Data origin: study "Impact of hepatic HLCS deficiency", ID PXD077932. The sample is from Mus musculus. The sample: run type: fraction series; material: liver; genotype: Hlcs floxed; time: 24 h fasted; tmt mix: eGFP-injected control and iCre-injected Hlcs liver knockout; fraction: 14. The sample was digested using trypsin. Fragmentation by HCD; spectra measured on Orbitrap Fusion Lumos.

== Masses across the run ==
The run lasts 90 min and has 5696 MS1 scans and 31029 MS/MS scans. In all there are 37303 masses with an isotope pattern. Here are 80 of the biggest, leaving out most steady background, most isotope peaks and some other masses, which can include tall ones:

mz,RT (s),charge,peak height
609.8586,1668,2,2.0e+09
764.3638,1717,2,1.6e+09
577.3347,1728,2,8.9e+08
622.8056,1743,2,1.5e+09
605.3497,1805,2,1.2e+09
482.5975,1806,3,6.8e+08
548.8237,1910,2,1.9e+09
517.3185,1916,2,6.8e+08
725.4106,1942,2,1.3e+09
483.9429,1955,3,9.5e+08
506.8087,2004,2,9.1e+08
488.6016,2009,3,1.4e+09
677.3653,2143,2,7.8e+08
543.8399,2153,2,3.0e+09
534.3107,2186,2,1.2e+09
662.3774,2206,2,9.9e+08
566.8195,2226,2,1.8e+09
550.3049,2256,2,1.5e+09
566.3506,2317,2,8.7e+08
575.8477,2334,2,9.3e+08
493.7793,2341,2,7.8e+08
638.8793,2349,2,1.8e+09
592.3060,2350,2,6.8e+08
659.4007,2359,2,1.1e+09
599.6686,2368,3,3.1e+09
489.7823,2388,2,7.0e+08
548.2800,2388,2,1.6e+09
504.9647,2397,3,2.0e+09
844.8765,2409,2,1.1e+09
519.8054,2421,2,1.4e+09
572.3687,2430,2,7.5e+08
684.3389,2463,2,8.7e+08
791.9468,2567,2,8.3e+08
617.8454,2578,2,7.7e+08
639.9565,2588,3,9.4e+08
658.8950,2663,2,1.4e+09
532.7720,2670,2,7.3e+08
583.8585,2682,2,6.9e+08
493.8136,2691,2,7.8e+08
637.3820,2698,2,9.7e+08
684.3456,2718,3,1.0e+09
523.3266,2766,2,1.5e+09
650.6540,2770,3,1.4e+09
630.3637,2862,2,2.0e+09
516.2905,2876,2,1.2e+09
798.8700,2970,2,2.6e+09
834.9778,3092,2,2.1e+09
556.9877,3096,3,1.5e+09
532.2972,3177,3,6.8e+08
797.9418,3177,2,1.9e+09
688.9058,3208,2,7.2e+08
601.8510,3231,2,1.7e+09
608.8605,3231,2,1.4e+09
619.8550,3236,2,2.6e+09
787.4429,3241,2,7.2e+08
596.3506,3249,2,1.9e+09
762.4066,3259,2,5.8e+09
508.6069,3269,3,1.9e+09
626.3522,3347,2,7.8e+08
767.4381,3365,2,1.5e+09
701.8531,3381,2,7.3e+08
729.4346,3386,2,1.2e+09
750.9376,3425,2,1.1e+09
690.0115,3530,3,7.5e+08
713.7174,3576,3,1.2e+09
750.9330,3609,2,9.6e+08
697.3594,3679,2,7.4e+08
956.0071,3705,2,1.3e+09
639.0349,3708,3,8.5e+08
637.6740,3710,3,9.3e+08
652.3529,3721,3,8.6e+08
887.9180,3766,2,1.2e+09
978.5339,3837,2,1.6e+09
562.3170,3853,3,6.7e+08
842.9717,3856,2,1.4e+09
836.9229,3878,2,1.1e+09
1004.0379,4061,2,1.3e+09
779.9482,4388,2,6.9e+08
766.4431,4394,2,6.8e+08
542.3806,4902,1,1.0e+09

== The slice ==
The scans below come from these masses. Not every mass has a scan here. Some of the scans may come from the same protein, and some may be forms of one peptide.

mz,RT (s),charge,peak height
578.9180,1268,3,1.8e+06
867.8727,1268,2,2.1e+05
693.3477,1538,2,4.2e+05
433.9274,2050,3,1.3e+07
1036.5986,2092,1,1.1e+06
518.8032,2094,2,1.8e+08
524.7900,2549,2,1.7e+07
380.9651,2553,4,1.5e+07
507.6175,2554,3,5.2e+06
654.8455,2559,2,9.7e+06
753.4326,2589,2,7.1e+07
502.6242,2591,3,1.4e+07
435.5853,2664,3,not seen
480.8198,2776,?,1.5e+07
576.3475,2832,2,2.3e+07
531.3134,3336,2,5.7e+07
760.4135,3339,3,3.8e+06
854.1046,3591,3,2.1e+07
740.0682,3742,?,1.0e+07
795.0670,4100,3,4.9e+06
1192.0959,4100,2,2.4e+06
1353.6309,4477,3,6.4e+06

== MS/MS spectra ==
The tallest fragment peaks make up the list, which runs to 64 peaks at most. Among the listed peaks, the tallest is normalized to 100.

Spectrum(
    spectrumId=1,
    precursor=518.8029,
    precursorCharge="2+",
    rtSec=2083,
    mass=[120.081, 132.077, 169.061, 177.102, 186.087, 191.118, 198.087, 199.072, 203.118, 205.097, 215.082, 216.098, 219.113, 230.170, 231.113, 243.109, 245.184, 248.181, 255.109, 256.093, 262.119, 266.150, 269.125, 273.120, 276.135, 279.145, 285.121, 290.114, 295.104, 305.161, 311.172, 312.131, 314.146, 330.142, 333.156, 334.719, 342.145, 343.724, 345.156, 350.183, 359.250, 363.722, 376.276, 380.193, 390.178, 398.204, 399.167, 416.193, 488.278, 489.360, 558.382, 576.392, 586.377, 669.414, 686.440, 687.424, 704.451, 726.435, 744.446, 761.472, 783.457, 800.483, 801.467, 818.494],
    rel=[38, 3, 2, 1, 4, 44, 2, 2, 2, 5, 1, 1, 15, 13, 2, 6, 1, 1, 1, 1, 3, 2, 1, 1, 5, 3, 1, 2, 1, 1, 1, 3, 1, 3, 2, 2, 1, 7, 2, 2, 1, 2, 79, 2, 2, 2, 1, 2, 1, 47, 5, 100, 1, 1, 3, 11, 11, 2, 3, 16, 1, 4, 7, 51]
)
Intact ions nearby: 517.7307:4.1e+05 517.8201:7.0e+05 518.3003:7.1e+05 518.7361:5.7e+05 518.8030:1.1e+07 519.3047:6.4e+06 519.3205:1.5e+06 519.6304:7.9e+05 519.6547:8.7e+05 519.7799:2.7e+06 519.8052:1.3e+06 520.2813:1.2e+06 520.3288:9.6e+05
Assigned peaks: 376.276: y1 +K[TMT6plex]; 489.360: y2 +L; 576.392: y3 +S; 704.451: y4 +Q; 761.472: y5 +G; 818.494: y6 +G; 219.113: b2 +AF; 276.135: b3 +G; 333.156: b4 +G; 359.250: y1-NH3; 558.382: y3-H2O; 686.440: y4-H2O; 687.424: y4-NH3; 343.724: y4-H2O++; 744.446: y5-NH3; 800.483: y6-H2O; 801.467: y6-NH3; 191.118: a2; 305.161: a4; 177.102: int(FG-CO); 186.087: int(GQ); 198.087: int(QS-H2O); 205.097: int(FG); 216.098: int(QS); 243.109: int(GGQ); 255.109: int(GQS-H2O); 262.119: int(FGG); 273.120: int(GQS); 330.142: int(GGQS); 390.178: int(FGGQ); 120.081: F immonium; 230.170: intact tag
Putative IDs:
1) AFGGQSLK[TMT6plex]: 99%
From: Succinate dehydrogenase [ubiquinone] flavoprotein subunit, mitochondrial (Sdha, Q8K2B3)

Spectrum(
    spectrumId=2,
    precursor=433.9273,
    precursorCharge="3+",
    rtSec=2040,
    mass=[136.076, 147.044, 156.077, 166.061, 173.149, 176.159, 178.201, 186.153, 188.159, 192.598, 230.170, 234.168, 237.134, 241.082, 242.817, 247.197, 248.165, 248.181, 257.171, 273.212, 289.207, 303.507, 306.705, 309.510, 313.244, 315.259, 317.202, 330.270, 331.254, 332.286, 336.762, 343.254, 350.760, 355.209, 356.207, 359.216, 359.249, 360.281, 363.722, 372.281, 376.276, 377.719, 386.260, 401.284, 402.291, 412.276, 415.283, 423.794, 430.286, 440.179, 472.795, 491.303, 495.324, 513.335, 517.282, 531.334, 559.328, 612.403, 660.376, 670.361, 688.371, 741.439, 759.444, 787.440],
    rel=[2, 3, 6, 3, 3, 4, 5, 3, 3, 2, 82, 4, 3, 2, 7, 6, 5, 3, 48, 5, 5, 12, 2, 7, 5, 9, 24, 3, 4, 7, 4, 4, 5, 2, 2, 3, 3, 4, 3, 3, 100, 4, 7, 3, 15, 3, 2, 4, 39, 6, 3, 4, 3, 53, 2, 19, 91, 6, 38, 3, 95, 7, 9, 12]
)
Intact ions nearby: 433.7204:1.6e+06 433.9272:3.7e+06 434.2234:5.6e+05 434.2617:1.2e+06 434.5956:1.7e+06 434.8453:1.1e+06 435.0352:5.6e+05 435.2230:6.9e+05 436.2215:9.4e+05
Assigned peaks: 376.276: y1 +K[TMT6plex]; 513.335: y2 +H; 257.171: y2++; 612.403: y3 +V; 306.705: y3++; 741.439: y4 +E; 317.202: b1 +[TMT6plex]-S; 430.286: b2 +I; 559.328: b3 +E; 688.371: b4 +E; 787.440: b5 +V; 359.249: y1-NH3; 495.324: y2-H2O; 412.276: b2-H2O; 670.361: b4-H2O; 289.207: a1; 402.291: a2; 531.334: a3; 660.376: a4; 759.444: a5; 237.134: int(VH); 230.170: intact tag
Putative IDs:
1) [TMT6plex]-SIEEVHK[TMT6plex]: 99%
From: Thymidylate kinase (Dtymk, P97930)

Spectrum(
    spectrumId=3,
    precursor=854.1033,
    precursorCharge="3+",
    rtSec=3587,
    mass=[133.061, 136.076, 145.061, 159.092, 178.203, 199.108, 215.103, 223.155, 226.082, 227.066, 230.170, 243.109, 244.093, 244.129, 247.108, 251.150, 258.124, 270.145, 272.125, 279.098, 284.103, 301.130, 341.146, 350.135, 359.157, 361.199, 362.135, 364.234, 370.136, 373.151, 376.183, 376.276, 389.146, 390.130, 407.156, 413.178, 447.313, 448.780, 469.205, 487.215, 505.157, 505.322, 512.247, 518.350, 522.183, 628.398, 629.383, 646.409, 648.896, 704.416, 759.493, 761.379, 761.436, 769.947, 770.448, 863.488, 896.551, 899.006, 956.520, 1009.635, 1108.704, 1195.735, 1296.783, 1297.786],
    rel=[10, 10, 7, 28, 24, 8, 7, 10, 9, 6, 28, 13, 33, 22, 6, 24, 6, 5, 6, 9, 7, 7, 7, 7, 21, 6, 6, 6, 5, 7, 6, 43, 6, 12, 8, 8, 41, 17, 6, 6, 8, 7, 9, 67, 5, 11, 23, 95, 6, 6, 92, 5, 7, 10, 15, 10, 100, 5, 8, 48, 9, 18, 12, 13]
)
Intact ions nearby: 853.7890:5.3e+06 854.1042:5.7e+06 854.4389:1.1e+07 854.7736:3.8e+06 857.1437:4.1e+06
Assigned peaks: 376.276: y1 +K[TMT6plex]; 447.313: y2 +A; 518.350: y3 +A; 646.409: y4 +Q; 759.493: y5 +L; 896.551: y6 +H; 448.780: y6++; 1009.635: y7 +I; 505.322: y7++; 1108.704: y8 +V; 1195.735: y9 +S; 1296.783: y10 +T; 648.896: y10++; 769.947: y12++ +NQ; 145.061: b2 +SG; 244.129: b3 +V; 359.157: b4 +D; 487.215: b5 +Q; 628.398: y4-H2O; 629.383: y4-NH3; 704.416: y11-NH3++; 761.436: y12-NH3++; 341.146: b4-H2O; 469.205: b5-H2O; 215.103: int(VD); 223.155: int(IH-CO); 243.109: int(NQ); 244.093: int(DQ); 251.150: int(IH); 258.124: int(AW); 272.125: int(GVD); 279.098: int(YD); 301.130: int(WN); 350.135: int(YDA); 364.234: int(IHL); 373.151: int(DAW); 407.156: int(DQY); 522.183: int(DQYD); 136.076: Y immonium; 159.092: W immonium; 230.170: intact tag; 770.448: y12++ iso1; 1297.786: y10 iso1
Putative IDs:
1) SGVDQYDAWNQTSVIHLQAAK[TMT6plex]: 99%
From: Peroxisomal acyl-coenzyme A oxidase 2 (Acox2, Q9QXD1)

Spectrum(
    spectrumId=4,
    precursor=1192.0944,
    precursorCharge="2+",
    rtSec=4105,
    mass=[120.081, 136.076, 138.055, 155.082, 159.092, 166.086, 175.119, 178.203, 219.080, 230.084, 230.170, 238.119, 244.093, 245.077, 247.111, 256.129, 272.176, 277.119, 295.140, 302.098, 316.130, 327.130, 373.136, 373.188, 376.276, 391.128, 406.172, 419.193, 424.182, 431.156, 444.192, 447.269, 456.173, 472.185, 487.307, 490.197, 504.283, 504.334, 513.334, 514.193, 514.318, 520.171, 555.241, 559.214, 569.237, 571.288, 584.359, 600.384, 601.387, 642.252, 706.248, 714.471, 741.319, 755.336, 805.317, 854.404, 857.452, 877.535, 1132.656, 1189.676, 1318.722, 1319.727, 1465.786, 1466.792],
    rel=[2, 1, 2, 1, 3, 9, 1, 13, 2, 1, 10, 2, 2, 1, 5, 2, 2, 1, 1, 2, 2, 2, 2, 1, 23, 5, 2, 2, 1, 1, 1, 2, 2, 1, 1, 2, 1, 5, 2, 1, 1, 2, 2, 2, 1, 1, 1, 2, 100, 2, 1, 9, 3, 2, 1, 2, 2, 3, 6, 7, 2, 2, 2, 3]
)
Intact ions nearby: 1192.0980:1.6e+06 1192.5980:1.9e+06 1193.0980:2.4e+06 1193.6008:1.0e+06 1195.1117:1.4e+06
Assigned peaks: 376.276: y1 +K[TMT6plex]; 504.334: y2 +Q; 601.387: y3 +P; 714.471: y4 +I; 877.535: y5 +Y; 1132.656: y8 +PGT; 1189.676: y9 +G; 1318.722: y10 +E; 1465.786: y11 +F; 247.111: b2 +VM[Oxidation]; 490.197: b5 +AGD; 805.317: b7 +EW; 487.307: y2-NH3; 584.359: y3-NH3; 472.185: b5-H2O; 555.241: b6-CH4SO; 741.319: b7-CH4SO; 854.404: b8-CH4SO; 155.082: int(GP); 219.080: int(M[Oxidation]A); 238.119: int(PGT-H2O); 244.093: int(AGD); 245.077: int(DE); 256.129: int(PGT); 277.119: int(FE); 302.098: int(GDE); 316.130: int(EW); 373.136: int(AGDE); 391.128: int(M[Oxidation]AGD); 419.193: int(PGTY); 431.156: int(DEW); 120.081: F immonium; 136.076: Y immonium; 159.092: W immonium; 230.170: intact tag; 1319.727: y10 iso1
Putative IDs:
1) VM[Oxidation]AGDEWLFEGPGTYIPQK[TMT6plex]: 99%
From: Major vault protein (Mvp, Q9EQK5)

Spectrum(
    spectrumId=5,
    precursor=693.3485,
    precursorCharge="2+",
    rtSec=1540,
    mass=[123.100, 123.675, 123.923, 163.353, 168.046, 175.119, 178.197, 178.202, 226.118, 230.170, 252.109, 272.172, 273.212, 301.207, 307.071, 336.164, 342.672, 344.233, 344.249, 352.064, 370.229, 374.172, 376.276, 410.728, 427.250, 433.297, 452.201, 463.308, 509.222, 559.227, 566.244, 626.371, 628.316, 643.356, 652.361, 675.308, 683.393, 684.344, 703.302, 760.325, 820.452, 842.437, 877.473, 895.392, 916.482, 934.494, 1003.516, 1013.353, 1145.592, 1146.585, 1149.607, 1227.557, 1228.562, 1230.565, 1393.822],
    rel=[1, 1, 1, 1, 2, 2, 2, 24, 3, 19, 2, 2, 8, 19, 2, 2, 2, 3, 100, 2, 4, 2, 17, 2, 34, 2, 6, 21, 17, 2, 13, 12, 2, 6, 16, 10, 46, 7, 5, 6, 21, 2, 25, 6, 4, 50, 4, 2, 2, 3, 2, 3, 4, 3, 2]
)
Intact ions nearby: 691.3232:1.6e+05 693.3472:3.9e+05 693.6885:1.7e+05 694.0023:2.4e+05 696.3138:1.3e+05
Assigned peaks: 376.276: y1 +K[TMT6plex]; 463.308: y2 +S; 626.371: y3 +Y; 683.393: y4 +G; 820.452: y5 +H; 410.728: y5++; 877.473: y6 +G; 934.494: y7 +G; 301.207: b1 +[TMT6plex]-A; 452.201: b2 +C[Trioxidation]; 509.222: b3 +G; 566.244: b4 +G; 703.302: b5 +H; 760.325: b6 +G; 916.482: y7-H2O; 273.212: a1; 675.308: a5; 684.344: p-H2O++; 252.109: int(GGH); 230.170: intact tag
Putative IDs:
1) [TMT6plex]-AC[Trioxidation]GGHGYSK[TMT6plex]: 90%
From: Peroxisomal acyl-coenzyme A oxidase 2 (Acox2, Q9QXD1)

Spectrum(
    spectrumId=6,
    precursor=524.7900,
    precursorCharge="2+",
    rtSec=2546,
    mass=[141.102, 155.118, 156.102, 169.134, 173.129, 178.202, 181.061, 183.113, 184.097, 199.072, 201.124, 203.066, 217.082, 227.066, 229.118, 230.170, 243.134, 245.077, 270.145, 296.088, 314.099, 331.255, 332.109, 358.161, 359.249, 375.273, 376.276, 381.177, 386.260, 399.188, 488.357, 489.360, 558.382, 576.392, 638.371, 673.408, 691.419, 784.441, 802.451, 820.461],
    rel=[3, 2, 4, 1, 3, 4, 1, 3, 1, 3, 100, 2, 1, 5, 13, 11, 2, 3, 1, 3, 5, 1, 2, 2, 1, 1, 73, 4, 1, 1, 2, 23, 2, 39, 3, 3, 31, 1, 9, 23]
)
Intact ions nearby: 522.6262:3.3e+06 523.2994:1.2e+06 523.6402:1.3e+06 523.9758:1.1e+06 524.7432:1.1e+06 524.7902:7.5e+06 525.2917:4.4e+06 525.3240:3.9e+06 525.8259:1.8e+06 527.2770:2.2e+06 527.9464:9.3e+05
Assigned peaks: 376.276: y1 +K[TMT6plex]; 489.360: y2 +I; 576.392: y3 +S; 691.419: y4 +D; 820.461: y5 +E; 229.118: b2 +DI; 358.161: b3 +E; 359.249: y1-NH3; 558.382: y3-H2O; 673.408: y4-H2O; 802.451: y5-H2O; 201.124: a2; 203.066: int(DS); 217.082: int(ED-CO); 227.066: int(ED-H2O); 243.134: int(IE); 245.077: int(ED); 314.099: int(EDS-H2O); 332.109: int(EDS); 230.170: intact tag
Putative IDs:
1) DIEDSIK[TMT6plex]: 98%
From: Annexin A3 (Anxa3, O35639)

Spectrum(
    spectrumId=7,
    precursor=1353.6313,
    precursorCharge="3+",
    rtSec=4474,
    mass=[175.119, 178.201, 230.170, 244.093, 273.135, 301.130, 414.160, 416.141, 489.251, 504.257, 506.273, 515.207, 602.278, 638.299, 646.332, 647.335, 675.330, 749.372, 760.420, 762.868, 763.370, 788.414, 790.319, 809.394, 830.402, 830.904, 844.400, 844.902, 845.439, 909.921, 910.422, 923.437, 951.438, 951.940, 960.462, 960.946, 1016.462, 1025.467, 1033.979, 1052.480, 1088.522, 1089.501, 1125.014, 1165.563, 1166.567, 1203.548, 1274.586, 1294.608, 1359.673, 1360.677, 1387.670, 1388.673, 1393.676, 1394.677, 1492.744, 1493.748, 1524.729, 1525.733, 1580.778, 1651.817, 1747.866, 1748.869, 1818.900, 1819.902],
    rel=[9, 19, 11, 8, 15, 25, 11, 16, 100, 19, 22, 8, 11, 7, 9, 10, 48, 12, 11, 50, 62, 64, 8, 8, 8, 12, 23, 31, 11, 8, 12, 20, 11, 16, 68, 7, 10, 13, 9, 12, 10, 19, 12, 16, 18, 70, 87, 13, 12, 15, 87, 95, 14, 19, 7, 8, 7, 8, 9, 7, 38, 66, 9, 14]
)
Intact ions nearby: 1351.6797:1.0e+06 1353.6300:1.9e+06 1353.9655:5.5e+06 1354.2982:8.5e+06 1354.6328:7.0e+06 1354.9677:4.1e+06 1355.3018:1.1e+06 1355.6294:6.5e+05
Assigned peaks: 175.119: y1 +R; 506.273: y4 +PFS; 489.251: b3 +[TMT6plex]-GSD; 675.330: b4 +W; 788.414: b5 +L; 845.439: b6 +G; 960.462: b7 +D; 1088.522: b8 +Q; 1203.548: b9 +D; 1274.586: b10 +A; 1387.670: b11 +I; 1524.729: b12 +H; 762.868: b12++; 844.400: b13++ +Y; 909.921: b14++ +M; 646.332: y6-CH4SO; 809.394: y7-CH4SO; 923.437: y8-CH4SO; 1052.480: y9-CH4SO; 1165.563: y10-CH4SO; 1294.608: y11-CH4SO; 1393.676: y12-CH4SO; 1492.744: y13-CH4SO; 1747.866: y16-CH4SO; 1818.900: y17-CH4SO; 951.438: b15-H2O++; 647.335: a4; 760.420: a5; 1359.673: a11; 244.093: int(DQ); 273.135: int(HY-CO); 301.130: int(HY); 416.141: int(GDQD); 230.170: intact tag; 763.370: b12++ iso1; 844.902: b13++ iso1; 910.422: b14++ iso1; 951.940: b15-H2O++ iso1; 1166.567: y10-CH4SO iso1; 1360.677: a11 iso1; 1388.673: b11 iso1; 1394.677: y12-CH4SO iso1; 1493.748: y13-CH4SO iso1; 1525.733: b12 iso1; 1748.869: y16-CH4SO iso1; 1819.902: y17-CH4SO iso1
Putative IDs:
1) [TMT6plex]-GSDWLGDQDAIHYMTEQAPASVVELENYGM[Oxidation]PFSR: 80%
2) [TMT6plex]-GSDWLGDQDAIHYM[Oxidation]TEQAPASVVELENYGMPFSR: 10%
From: Succinate dehydrogenase [ubiquinone] flavoprotein subunit, mitochondrial (Sdha, Q8K2B3)

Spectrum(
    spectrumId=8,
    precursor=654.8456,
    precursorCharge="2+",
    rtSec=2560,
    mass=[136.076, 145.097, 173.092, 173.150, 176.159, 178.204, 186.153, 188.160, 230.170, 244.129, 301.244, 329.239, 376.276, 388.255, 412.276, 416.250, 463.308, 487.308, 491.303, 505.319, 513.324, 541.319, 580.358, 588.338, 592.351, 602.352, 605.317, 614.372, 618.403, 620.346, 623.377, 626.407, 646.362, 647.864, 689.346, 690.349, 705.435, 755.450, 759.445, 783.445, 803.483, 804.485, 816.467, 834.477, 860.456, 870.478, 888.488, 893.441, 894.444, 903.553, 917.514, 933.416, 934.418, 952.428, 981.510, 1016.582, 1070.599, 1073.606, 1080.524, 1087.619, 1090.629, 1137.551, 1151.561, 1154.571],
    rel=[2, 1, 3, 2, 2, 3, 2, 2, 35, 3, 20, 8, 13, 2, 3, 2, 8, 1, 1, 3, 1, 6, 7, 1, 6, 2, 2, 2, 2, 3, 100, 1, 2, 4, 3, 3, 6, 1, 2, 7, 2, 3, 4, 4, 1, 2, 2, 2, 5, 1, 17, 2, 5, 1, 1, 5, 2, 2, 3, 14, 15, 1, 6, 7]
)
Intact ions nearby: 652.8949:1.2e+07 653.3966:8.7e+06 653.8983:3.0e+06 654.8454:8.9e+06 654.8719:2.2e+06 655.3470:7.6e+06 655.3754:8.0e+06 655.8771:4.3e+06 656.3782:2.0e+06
Assigned peaks: 376.276: y1 +K[TMT6plex]; 491.303: y2 +D; 620.346: y3 +E; 893.441: y6 +GTD; 416.250: b1 +[TMT6plex]-W; 689.346: b4 +GTD; 933.416: b6 +ED; 388.255: a1; 230.170: intact tag
Putative IDs:
1) [TMT6plex]-WGTDEDK[TMT6plex]: 90%
From: Annexin A3 (Anxa3, O35639)
Probable second peptide in the scan: [TMT6plex]-VM[Oxidation]ELESK[TMT6plex]/2 at m/z 655.38, with 463.308: y2; 592.351: y3; 605.317: b3; 705.435: y4; 834.477: y5; 981.510: y6

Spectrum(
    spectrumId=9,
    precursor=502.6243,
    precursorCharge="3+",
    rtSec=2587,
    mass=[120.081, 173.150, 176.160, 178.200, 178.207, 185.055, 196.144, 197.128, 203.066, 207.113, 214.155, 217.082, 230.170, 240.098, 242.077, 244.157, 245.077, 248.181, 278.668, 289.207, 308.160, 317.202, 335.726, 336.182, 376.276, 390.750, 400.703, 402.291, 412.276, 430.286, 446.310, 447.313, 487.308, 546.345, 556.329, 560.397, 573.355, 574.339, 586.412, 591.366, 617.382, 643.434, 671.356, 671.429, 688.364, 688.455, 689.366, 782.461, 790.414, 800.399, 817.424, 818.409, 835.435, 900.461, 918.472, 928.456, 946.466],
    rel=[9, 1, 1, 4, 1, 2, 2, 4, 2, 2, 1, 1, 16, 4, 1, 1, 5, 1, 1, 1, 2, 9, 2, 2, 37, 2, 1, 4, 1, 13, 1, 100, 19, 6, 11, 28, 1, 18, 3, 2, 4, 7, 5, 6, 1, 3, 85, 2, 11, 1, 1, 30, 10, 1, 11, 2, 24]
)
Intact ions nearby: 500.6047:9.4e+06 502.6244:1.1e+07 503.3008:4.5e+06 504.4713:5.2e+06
Assigned peaks: 376.276: y1 +K[TMT6plex]; 447.313: y2 +A; 560.397: y3 +I; 688.455: y4 +Q; 317.202: b1 +[TMT6plex]-S; 430.286: b2 +L; 487.308: b3 +G; 574.339: b4 +S; 689.366: b5 +D; 818.409: b6 +E; 946.466: b7 +Q; 671.429: y4-NH3; 412.276: b2-H2O; 556.329: b4-H2O; 671.356: b5-H2O; 800.399: b6-H2O; 928.456: b7-H2O; 289.207: a1; 402.291: a2; 546.345: a4; 790.414: a6; 918.472: a7; 185.055: int(SD-H2O); 203.066: int(SD); 217.082: int(DE-CO); 245.077: int(DE); 230.170: intact tag
Putative IDs:
1) [TMT6plex]-SLGSDEQIAK[TMT6plex]: 99%
From: Peroxisomal acyl-coenzyme A oxidase 2 (Acox2, Q9QXD1)

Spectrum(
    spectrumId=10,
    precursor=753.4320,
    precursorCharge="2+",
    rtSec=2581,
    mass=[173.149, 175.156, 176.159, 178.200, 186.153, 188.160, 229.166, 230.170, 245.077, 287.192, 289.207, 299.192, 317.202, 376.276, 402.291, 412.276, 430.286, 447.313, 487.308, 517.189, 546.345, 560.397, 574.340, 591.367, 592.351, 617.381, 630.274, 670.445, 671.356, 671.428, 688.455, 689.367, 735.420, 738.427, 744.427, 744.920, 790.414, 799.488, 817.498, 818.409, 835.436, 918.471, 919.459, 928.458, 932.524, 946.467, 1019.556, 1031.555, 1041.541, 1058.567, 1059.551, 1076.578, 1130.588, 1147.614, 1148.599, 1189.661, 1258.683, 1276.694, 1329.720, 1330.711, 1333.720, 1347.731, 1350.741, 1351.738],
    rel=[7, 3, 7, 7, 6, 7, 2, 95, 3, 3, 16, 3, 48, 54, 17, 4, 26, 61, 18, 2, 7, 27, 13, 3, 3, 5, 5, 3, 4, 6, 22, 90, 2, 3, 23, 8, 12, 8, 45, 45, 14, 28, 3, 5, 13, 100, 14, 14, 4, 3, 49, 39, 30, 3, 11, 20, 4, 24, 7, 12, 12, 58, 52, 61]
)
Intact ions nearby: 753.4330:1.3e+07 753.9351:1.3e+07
Same neutral mass as scan 9, in a different charge state and at about the same time. Shared peaks include that scan's b4, b5, b6, b7, y1, y2, y3 and y4.
Assigned peaks: 376.276: y1 +K[TMT6plex]; 447.313: y2 +A; 560.397: y3 +I; 688.455: y4 +Q; 817.498: y5 +E; 932.524: y6 +D; 1019.556: y7 +S; 1076.578: y8 +G; 1189.661: y9 +L; 317.202: b1 +[TMT6plex]-S; 430.286: b2 +L; 487.308: b3 +G; 574.340: b4 +S; 689.367: b5 +D; 818.409: b6 +E; 946.467: b7 +Q; 1059.551: b8 +I; 1130.588: b9 +A; 670.445: y4-H2O; 671.428: y4-NH3; 799.488: y5-H2O; 1058.567: y8-H2O; 412.276: b2-H2O; 671.356: b5-H2O; 928.458: b7-H2O; 1041.541: b8-H2O; 289.207: a1; 402.291: a2; 546.345: a4; 790.414: a6; 918.471: a7; 1031.555: a8; 744.427: p-H2O++; 744.920: p-NH3++; 245.077: int(DE); 230.170: intact tag
Putative IDs:
1) [TMT6plex]-SLGSDEQIAK[TMT6plex]: 99%
From: Peroxisomal acyl-coenzyme A oxidase 2 (Acox2, Q9QXD1)

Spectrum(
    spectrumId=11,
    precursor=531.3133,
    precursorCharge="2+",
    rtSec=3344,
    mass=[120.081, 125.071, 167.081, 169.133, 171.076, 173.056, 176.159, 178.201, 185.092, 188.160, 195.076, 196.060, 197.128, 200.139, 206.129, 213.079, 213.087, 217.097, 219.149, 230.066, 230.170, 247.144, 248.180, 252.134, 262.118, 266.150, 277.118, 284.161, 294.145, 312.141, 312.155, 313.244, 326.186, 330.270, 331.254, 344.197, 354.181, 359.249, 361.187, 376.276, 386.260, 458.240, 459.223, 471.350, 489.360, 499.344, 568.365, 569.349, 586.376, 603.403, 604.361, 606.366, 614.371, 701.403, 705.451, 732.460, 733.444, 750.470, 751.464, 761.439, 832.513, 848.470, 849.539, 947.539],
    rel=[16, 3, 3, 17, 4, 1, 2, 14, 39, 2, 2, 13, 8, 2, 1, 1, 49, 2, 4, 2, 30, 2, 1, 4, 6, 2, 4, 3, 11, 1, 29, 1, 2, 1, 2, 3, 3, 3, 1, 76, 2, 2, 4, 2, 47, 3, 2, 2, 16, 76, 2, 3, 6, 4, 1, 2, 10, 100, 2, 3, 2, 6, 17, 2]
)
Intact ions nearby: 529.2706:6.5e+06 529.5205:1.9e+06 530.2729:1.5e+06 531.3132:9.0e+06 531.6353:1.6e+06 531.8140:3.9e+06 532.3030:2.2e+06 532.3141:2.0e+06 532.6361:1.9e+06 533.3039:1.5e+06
Assigned peaks: 376.276: y1 +K[TMT6plex]; 489.360: y2 +L; 603.403: y3 +N; 750.470: y4 +F; 849.539: y5 +V; 213.087: b2 +DP; 312.155: b3 +V; 459.223: b4 +F; 359.249: y1-NH3; 471.350: y2-H2O; 586.376: y3-NH3; 732.460: y4-H2O; 733.444: y4-NH3; 832.513: y5-NH3; 195.076: b2-H2O; 294.145: b3-H2O; 185.092: a2; 284.161: a3; 169.133: int(PV-CO); 197.128: int(PV); 219.149: int(VF-CO); 247.144: int(VF); 262.118: int(FN); 344.197: int(PVF); 361.187: int(VFN); 458.240: int(PVFN); 120.081: F immonium; 230.170: intact tag
Putative IDs:
1) DPVFNLK[TMT6plex]: 99%
From: Peroxisomal acyl-coenzyme A oxidase 2 (Acox2, Q9QXD1)

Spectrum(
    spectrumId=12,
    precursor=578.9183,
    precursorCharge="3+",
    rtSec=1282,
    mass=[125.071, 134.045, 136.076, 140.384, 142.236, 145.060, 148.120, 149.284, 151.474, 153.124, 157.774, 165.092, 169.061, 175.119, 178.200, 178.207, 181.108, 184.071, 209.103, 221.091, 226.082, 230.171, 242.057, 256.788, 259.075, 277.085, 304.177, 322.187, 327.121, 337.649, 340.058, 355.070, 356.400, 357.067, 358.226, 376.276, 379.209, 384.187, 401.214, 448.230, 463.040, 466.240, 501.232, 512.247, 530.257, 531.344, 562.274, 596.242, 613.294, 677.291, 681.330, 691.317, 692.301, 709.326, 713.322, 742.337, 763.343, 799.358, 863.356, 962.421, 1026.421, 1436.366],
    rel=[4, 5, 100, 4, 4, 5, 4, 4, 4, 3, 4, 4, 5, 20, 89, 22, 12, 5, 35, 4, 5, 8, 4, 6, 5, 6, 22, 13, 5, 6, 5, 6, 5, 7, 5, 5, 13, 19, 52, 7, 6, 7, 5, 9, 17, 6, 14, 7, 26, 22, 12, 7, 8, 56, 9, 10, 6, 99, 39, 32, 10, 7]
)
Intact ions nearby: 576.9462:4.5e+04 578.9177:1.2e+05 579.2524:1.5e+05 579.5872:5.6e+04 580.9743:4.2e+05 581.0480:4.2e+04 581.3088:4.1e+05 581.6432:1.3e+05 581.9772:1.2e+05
Assigned peaks: 175.119: y1 +R; 401.214: y3 +PE; 530.257: y4 +E; 677.291: y5 +M[Oxidation]; 863.356: y7 +GE; 1026.421: y8 +Y; 209.103: b2 +HA; 322.187: b3 +I; 379.209: b4 +G; 466.240: b5 +S; 709.326: b7 +NE; 384.187: y3-NH3; 512.247: y4-H2O; 613.294: y5-CH4SO; 742.337: y6-CH4SO; 799.358: y7-CH4SO; 962.421: y8-CH4SO; 304.177: b3-H2O; 448.230: b5-H2O; 562.274: b6-H2O; 691.317: b7-H2O; 692.301: b7-NH3; 181.108: a2; 681.330: a7; 145.060: int(GS); 221.091: int(YG); 259.075: int(EM[Oxidation]-H2O); 277.085: int(EM[Oxidation]); 136.076: Y immonium
Putative IDs:
1) HAIGSNEYGEM[Oxidation]EPER: 99%
From: [Pyruvate dehydrogenase [acetyl-transferring]]-phosphatase 2, mitochondrial (Pdp2, Q504M2)

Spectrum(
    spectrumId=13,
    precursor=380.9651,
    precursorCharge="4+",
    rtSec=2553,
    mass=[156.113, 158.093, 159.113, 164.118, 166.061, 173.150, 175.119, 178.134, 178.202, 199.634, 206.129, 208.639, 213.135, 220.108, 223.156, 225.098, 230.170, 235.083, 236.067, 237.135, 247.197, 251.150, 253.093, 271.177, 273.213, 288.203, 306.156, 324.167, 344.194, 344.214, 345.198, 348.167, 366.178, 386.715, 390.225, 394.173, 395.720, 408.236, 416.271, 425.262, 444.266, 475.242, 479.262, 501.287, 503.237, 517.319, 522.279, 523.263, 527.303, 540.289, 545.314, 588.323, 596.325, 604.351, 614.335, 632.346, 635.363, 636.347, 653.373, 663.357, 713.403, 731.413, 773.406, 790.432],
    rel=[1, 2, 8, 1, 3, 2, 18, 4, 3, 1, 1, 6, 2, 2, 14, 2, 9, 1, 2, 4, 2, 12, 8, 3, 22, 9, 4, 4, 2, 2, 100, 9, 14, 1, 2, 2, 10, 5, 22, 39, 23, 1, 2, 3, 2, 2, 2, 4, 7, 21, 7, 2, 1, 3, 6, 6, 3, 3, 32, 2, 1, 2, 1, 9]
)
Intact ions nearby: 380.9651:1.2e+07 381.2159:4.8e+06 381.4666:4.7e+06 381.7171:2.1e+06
Assigned peaks: 175.119: y1 +R; 288.203: y2 +L; 425.262: y3 +H; 213.135: y3++; 540.289: y4 +D; 653.373: y5 +L; 790.432: y6 +H; 395.720: y6++; 345.198: b1 +[TMT6plex]-D; 444.266: b2 +V; 545.314: b3 +T; 632.346: b4 +S; 731.413: b5 +V; 158.093: y1-NH3; 271.177: y2-NH3; 408.236: y3-NH3; 522.279: y4-H2O; 523.263: y4-NH3; 635.363: y5-H2O; 636.347: y5-NH3; 773.406: y6-NH3; 386.715: y6-H2O++; 527.303: b3-H2O; 614.335: b4-H2O; 713.403: b5-H2O; 416.271: a2; 517.319: a3; 604.351: a4; 223.156: int(HL-CO); 225.098: int(DH-CO); 237.135: int(VH); 251.150: int(HL); 253.093: int(DH); 306.156: int(SVH-H2O); 324.167: int(SVH); 366.178: int(HLD); 479.262: int(LDHL); 503.237: int(HLDH); 230.170: intact tag
Putative IDs:
1) [TMT6plex]-DVTSVHLDHLR: 99%
From: [Pyruvate dehydrogenase [acetyl-transferring]]-phosphatase 2, mitochondrial (Pdp2, Q504M2)

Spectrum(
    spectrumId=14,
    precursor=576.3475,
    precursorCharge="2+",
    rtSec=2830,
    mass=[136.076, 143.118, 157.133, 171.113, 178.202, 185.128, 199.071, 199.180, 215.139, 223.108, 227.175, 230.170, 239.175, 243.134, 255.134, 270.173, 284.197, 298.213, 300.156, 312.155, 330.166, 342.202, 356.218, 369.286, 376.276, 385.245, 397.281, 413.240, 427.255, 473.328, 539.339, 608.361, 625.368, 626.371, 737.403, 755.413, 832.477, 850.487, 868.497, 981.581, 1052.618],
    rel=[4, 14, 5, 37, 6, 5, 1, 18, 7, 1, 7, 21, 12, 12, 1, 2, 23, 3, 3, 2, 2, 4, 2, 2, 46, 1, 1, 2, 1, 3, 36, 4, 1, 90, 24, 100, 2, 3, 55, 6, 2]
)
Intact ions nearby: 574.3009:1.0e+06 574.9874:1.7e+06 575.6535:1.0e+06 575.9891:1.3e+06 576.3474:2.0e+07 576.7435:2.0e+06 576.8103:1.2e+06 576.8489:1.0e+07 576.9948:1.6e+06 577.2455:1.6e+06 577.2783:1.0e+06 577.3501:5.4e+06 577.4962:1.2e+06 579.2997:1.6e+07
Assigned peaks: 376.276: y1 +K[TMT6plex]; 539.339: y2 +Y; 626.371: y3 +S; 755.413: y4 +E; 868.497: y5 +I; 981.581: y6 +I; 1052.618: y7 +A; 171.113: b2 +VA; 284.197: b3 +I; 397.281: b4 +I; 608.361: y3-H2O; 737.403: y4-H2O; 850.487: y5-H2O; 143.118: a2; 369.286: a4; 157.133: int(AI-CO); 185.128: int(AI); 199.180: int(II-CO); 215.139: int(IE-CO); 227.175: int(II); 243.134: int(IE); 298.213: int(AII); 312.155: int(IES-H2O); 330.166: int(IES); 356.218: int(IIE); 427.255: int(AIIE); 136.076: Y immonium; 230.170: intact tag
Putative IDs:
1) VAIIESYK[TMT6plex]: 99%
From: Platelet glycoprotein 4 (Cd36, Q08857)

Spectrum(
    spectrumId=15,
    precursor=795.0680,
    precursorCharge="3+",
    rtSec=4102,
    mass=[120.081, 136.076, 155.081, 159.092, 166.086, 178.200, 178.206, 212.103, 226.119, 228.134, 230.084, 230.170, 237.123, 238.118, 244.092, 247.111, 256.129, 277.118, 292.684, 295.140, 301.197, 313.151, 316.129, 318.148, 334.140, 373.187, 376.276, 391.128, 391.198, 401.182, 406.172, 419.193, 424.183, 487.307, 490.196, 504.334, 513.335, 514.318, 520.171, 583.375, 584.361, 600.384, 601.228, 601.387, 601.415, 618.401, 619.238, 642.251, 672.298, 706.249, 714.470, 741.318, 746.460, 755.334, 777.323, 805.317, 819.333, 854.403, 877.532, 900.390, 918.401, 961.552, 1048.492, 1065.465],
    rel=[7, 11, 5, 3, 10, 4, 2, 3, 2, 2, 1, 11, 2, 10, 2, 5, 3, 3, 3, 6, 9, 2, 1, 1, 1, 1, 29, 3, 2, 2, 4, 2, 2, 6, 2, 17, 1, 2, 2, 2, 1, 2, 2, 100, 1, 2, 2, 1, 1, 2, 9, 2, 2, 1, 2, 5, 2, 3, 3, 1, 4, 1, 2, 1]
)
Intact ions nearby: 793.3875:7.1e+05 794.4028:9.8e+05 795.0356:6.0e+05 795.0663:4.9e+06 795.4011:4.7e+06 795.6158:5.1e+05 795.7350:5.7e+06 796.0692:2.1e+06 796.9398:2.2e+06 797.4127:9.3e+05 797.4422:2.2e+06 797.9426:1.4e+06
Same neutral mass as scan 4, in a different charge state and at about the same time. Recurring here: that scan's b2, b5, b7, y1, y2, y3, y4 and y5.
Assigned peaks: 376.276: y1 +K[TMT6plex]; 504.334: y2 +Q; 601.387: y3 +P; 301.197: y3++; 714.470: y4 +I; 877.532: y5 +Y; 247.111: b2 +VM[Oxidation]; 318.148: b3 +A; 490.196: b5 +GD; 619.238: b6 +E; 805.317: b7 +W; 918.401: b8 +L; 1065.465: b9 +F; 487.307: y2-NH3; 583.375: y3-H2O; 584.361: y3-NH3; 292.684: y3-NH3++; 961.552: y6-NH3; 601.228: b6-H2O; 741.318: b7-CH4SO; 854.403: b8-CH4SO; 900.390: b8-H2O; 777.323: a7; 155.081: int(GP); 212.103: int(GPG); 226.119: int(PQ); 238.118: int(PGT-H2O); 244.092: int(AGD); 256.129: int(PGT); 277.118: int(FE); 313.151: int(GPGT); 316.129: int(EW); 334.140: int(FEG); 391.128: int(M[Oxidation]AGD); 419.193: int(PGTY); 120.081: F immonium; 136.076: Y immonium; 159.092: W immonium; 230.170: intact tag
Putative IDs:
1) VM[Oxidation]AGDEWLFEGPGTYIPQK[TMT6plex]: 99%
From: Major vault protein (Mvp, Q9EQK5)

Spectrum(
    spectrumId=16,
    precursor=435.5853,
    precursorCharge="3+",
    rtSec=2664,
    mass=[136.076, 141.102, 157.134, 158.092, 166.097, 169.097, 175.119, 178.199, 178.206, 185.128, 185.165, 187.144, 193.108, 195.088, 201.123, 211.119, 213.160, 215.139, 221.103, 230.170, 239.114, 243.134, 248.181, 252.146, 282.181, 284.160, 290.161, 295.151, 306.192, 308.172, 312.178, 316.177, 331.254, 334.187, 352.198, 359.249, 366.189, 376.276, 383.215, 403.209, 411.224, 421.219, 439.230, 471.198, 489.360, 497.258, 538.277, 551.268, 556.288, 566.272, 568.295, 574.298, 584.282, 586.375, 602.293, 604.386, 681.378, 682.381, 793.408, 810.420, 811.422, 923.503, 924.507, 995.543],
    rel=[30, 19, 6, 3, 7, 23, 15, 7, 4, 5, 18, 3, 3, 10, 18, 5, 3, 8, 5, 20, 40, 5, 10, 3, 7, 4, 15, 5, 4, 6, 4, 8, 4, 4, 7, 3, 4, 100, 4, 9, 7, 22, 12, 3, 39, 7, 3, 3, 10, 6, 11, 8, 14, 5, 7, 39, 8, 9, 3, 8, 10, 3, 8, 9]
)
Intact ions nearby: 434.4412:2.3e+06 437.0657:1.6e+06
Assigned peaks: 376.276: y1 +K[TMT6plex]; 489.360: y2 +I; 604.386: y3 +D; 239.114: b2 +HT; 352.198: b3 +L; 439.230: b4 +S; 602.293: b5 +Y; 359.249: y1-NH3; 586.375: y3-H2O; 221.103: b2-H2O; 334.187: b3-H2O; 421.219: b4-H2O; 584.282: b5-H2O; 211.119: a2; 574.298: a5; 187.144: int(TL-CO); 201.123: int(LS); 215.139: int(TL); 136.076: Y immonium; 230.170: intact tag
Putative IDs:
1) HTLSYVDIK[TMT6plex]: 99%
From: Succinate dehydrogenase [ubiquinone] flavoprotein subunit, mitochondrial (Sdha, Q8K2B3)

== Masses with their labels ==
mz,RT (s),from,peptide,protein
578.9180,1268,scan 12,HAIGSNEYGEM[Oxidation]EPER,Pdp2
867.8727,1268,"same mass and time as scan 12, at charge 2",HAIGSNEYGEM[Oxidation]EPER,Pdp2
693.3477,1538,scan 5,[TMT6plex]-AC[Trioxidation]GGHGYSK[TMT6plex],Acox2
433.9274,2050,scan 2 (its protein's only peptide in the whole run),[TMT6plex]-SIEEVHK[TMT6plex],Dtymk (rests on one peptide)
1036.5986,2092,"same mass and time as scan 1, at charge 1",AFGGQSLK[TMT6plex],Sdha
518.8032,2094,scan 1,AFGGQSLK[TMT6plex],Sdha
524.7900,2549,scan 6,DIEDSIK[TMT6plex],Anxa3
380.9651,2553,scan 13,[TMT6plex]-DVTSVHLDHLR,Pdp2
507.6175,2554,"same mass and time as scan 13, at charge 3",[TMT6plex]-DVTSVHLDHLR,Pdp2
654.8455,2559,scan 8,[TMT6plex]-WGTDEDK[TMT6plex],Anxa3
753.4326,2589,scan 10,[TMT6plex]-SLGSDEQIAK[TMT6plex],Acox2
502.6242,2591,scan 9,[TMT6plex]-SLGSDEQIAK[TMT6plex],Acox2
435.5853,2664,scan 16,HTLSYVDIK[TMT6plex],Sdha
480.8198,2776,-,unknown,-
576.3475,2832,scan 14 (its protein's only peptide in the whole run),VAIIESYK[TMT6plex],Cd36 (rests on one peptide)
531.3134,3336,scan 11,DPVFNLK[TMT6plex],Acox2
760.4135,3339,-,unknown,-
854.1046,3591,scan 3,SGVDQYDAWNQTSVIHLQAAK[TMT6plex],Acox2
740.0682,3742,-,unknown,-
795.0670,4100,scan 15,VM[Oxidation]AGDEWLFEGPGTYIPQK[TMT6plex],Mvp
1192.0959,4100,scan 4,VM[Oxidation]AGDEWLFEGPGTYIPQK[TMT6plex],Mvp
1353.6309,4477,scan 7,[TMT6plex]-GSDWLGDQDAIHYMTEQAPASVVELENYGM[Oxidation]PFSR (site uncertain),Sdha

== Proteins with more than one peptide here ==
- Scans 1, 7 and 16: 3 peptides of Succinate dehydrogenase [ubiquinone] flavoprotein subunit, mitochondrial (Sdha, Q8K2B3). These scans cover residues 129-162, 172-179 and 625-633 of its 664 residues.
- Scans 3, 5, 9, 10 and 11: 4 peptides of Peroxisomal acyl-coenzyme A oxidase 2 (Acox2, Q9QXD1). These scans cover residues 60-66, 128-137, 411-419 and 524-544 of its 681 residues.
- Scans 6 and 8: 2 peptides of Annexin A3 (Anxa3, O35639). These scans cover residues 190-196 and 223-229 of its 323 residues.
- Scans 12 and 13: 2 peptides of [Pyruvate dehydrogenase [acetyl-transferring]]-phosphatase 2, mitochondrial (Pdp2, Q504M2). These scans cover residues 203-213 and 480-494 of its 532 residues.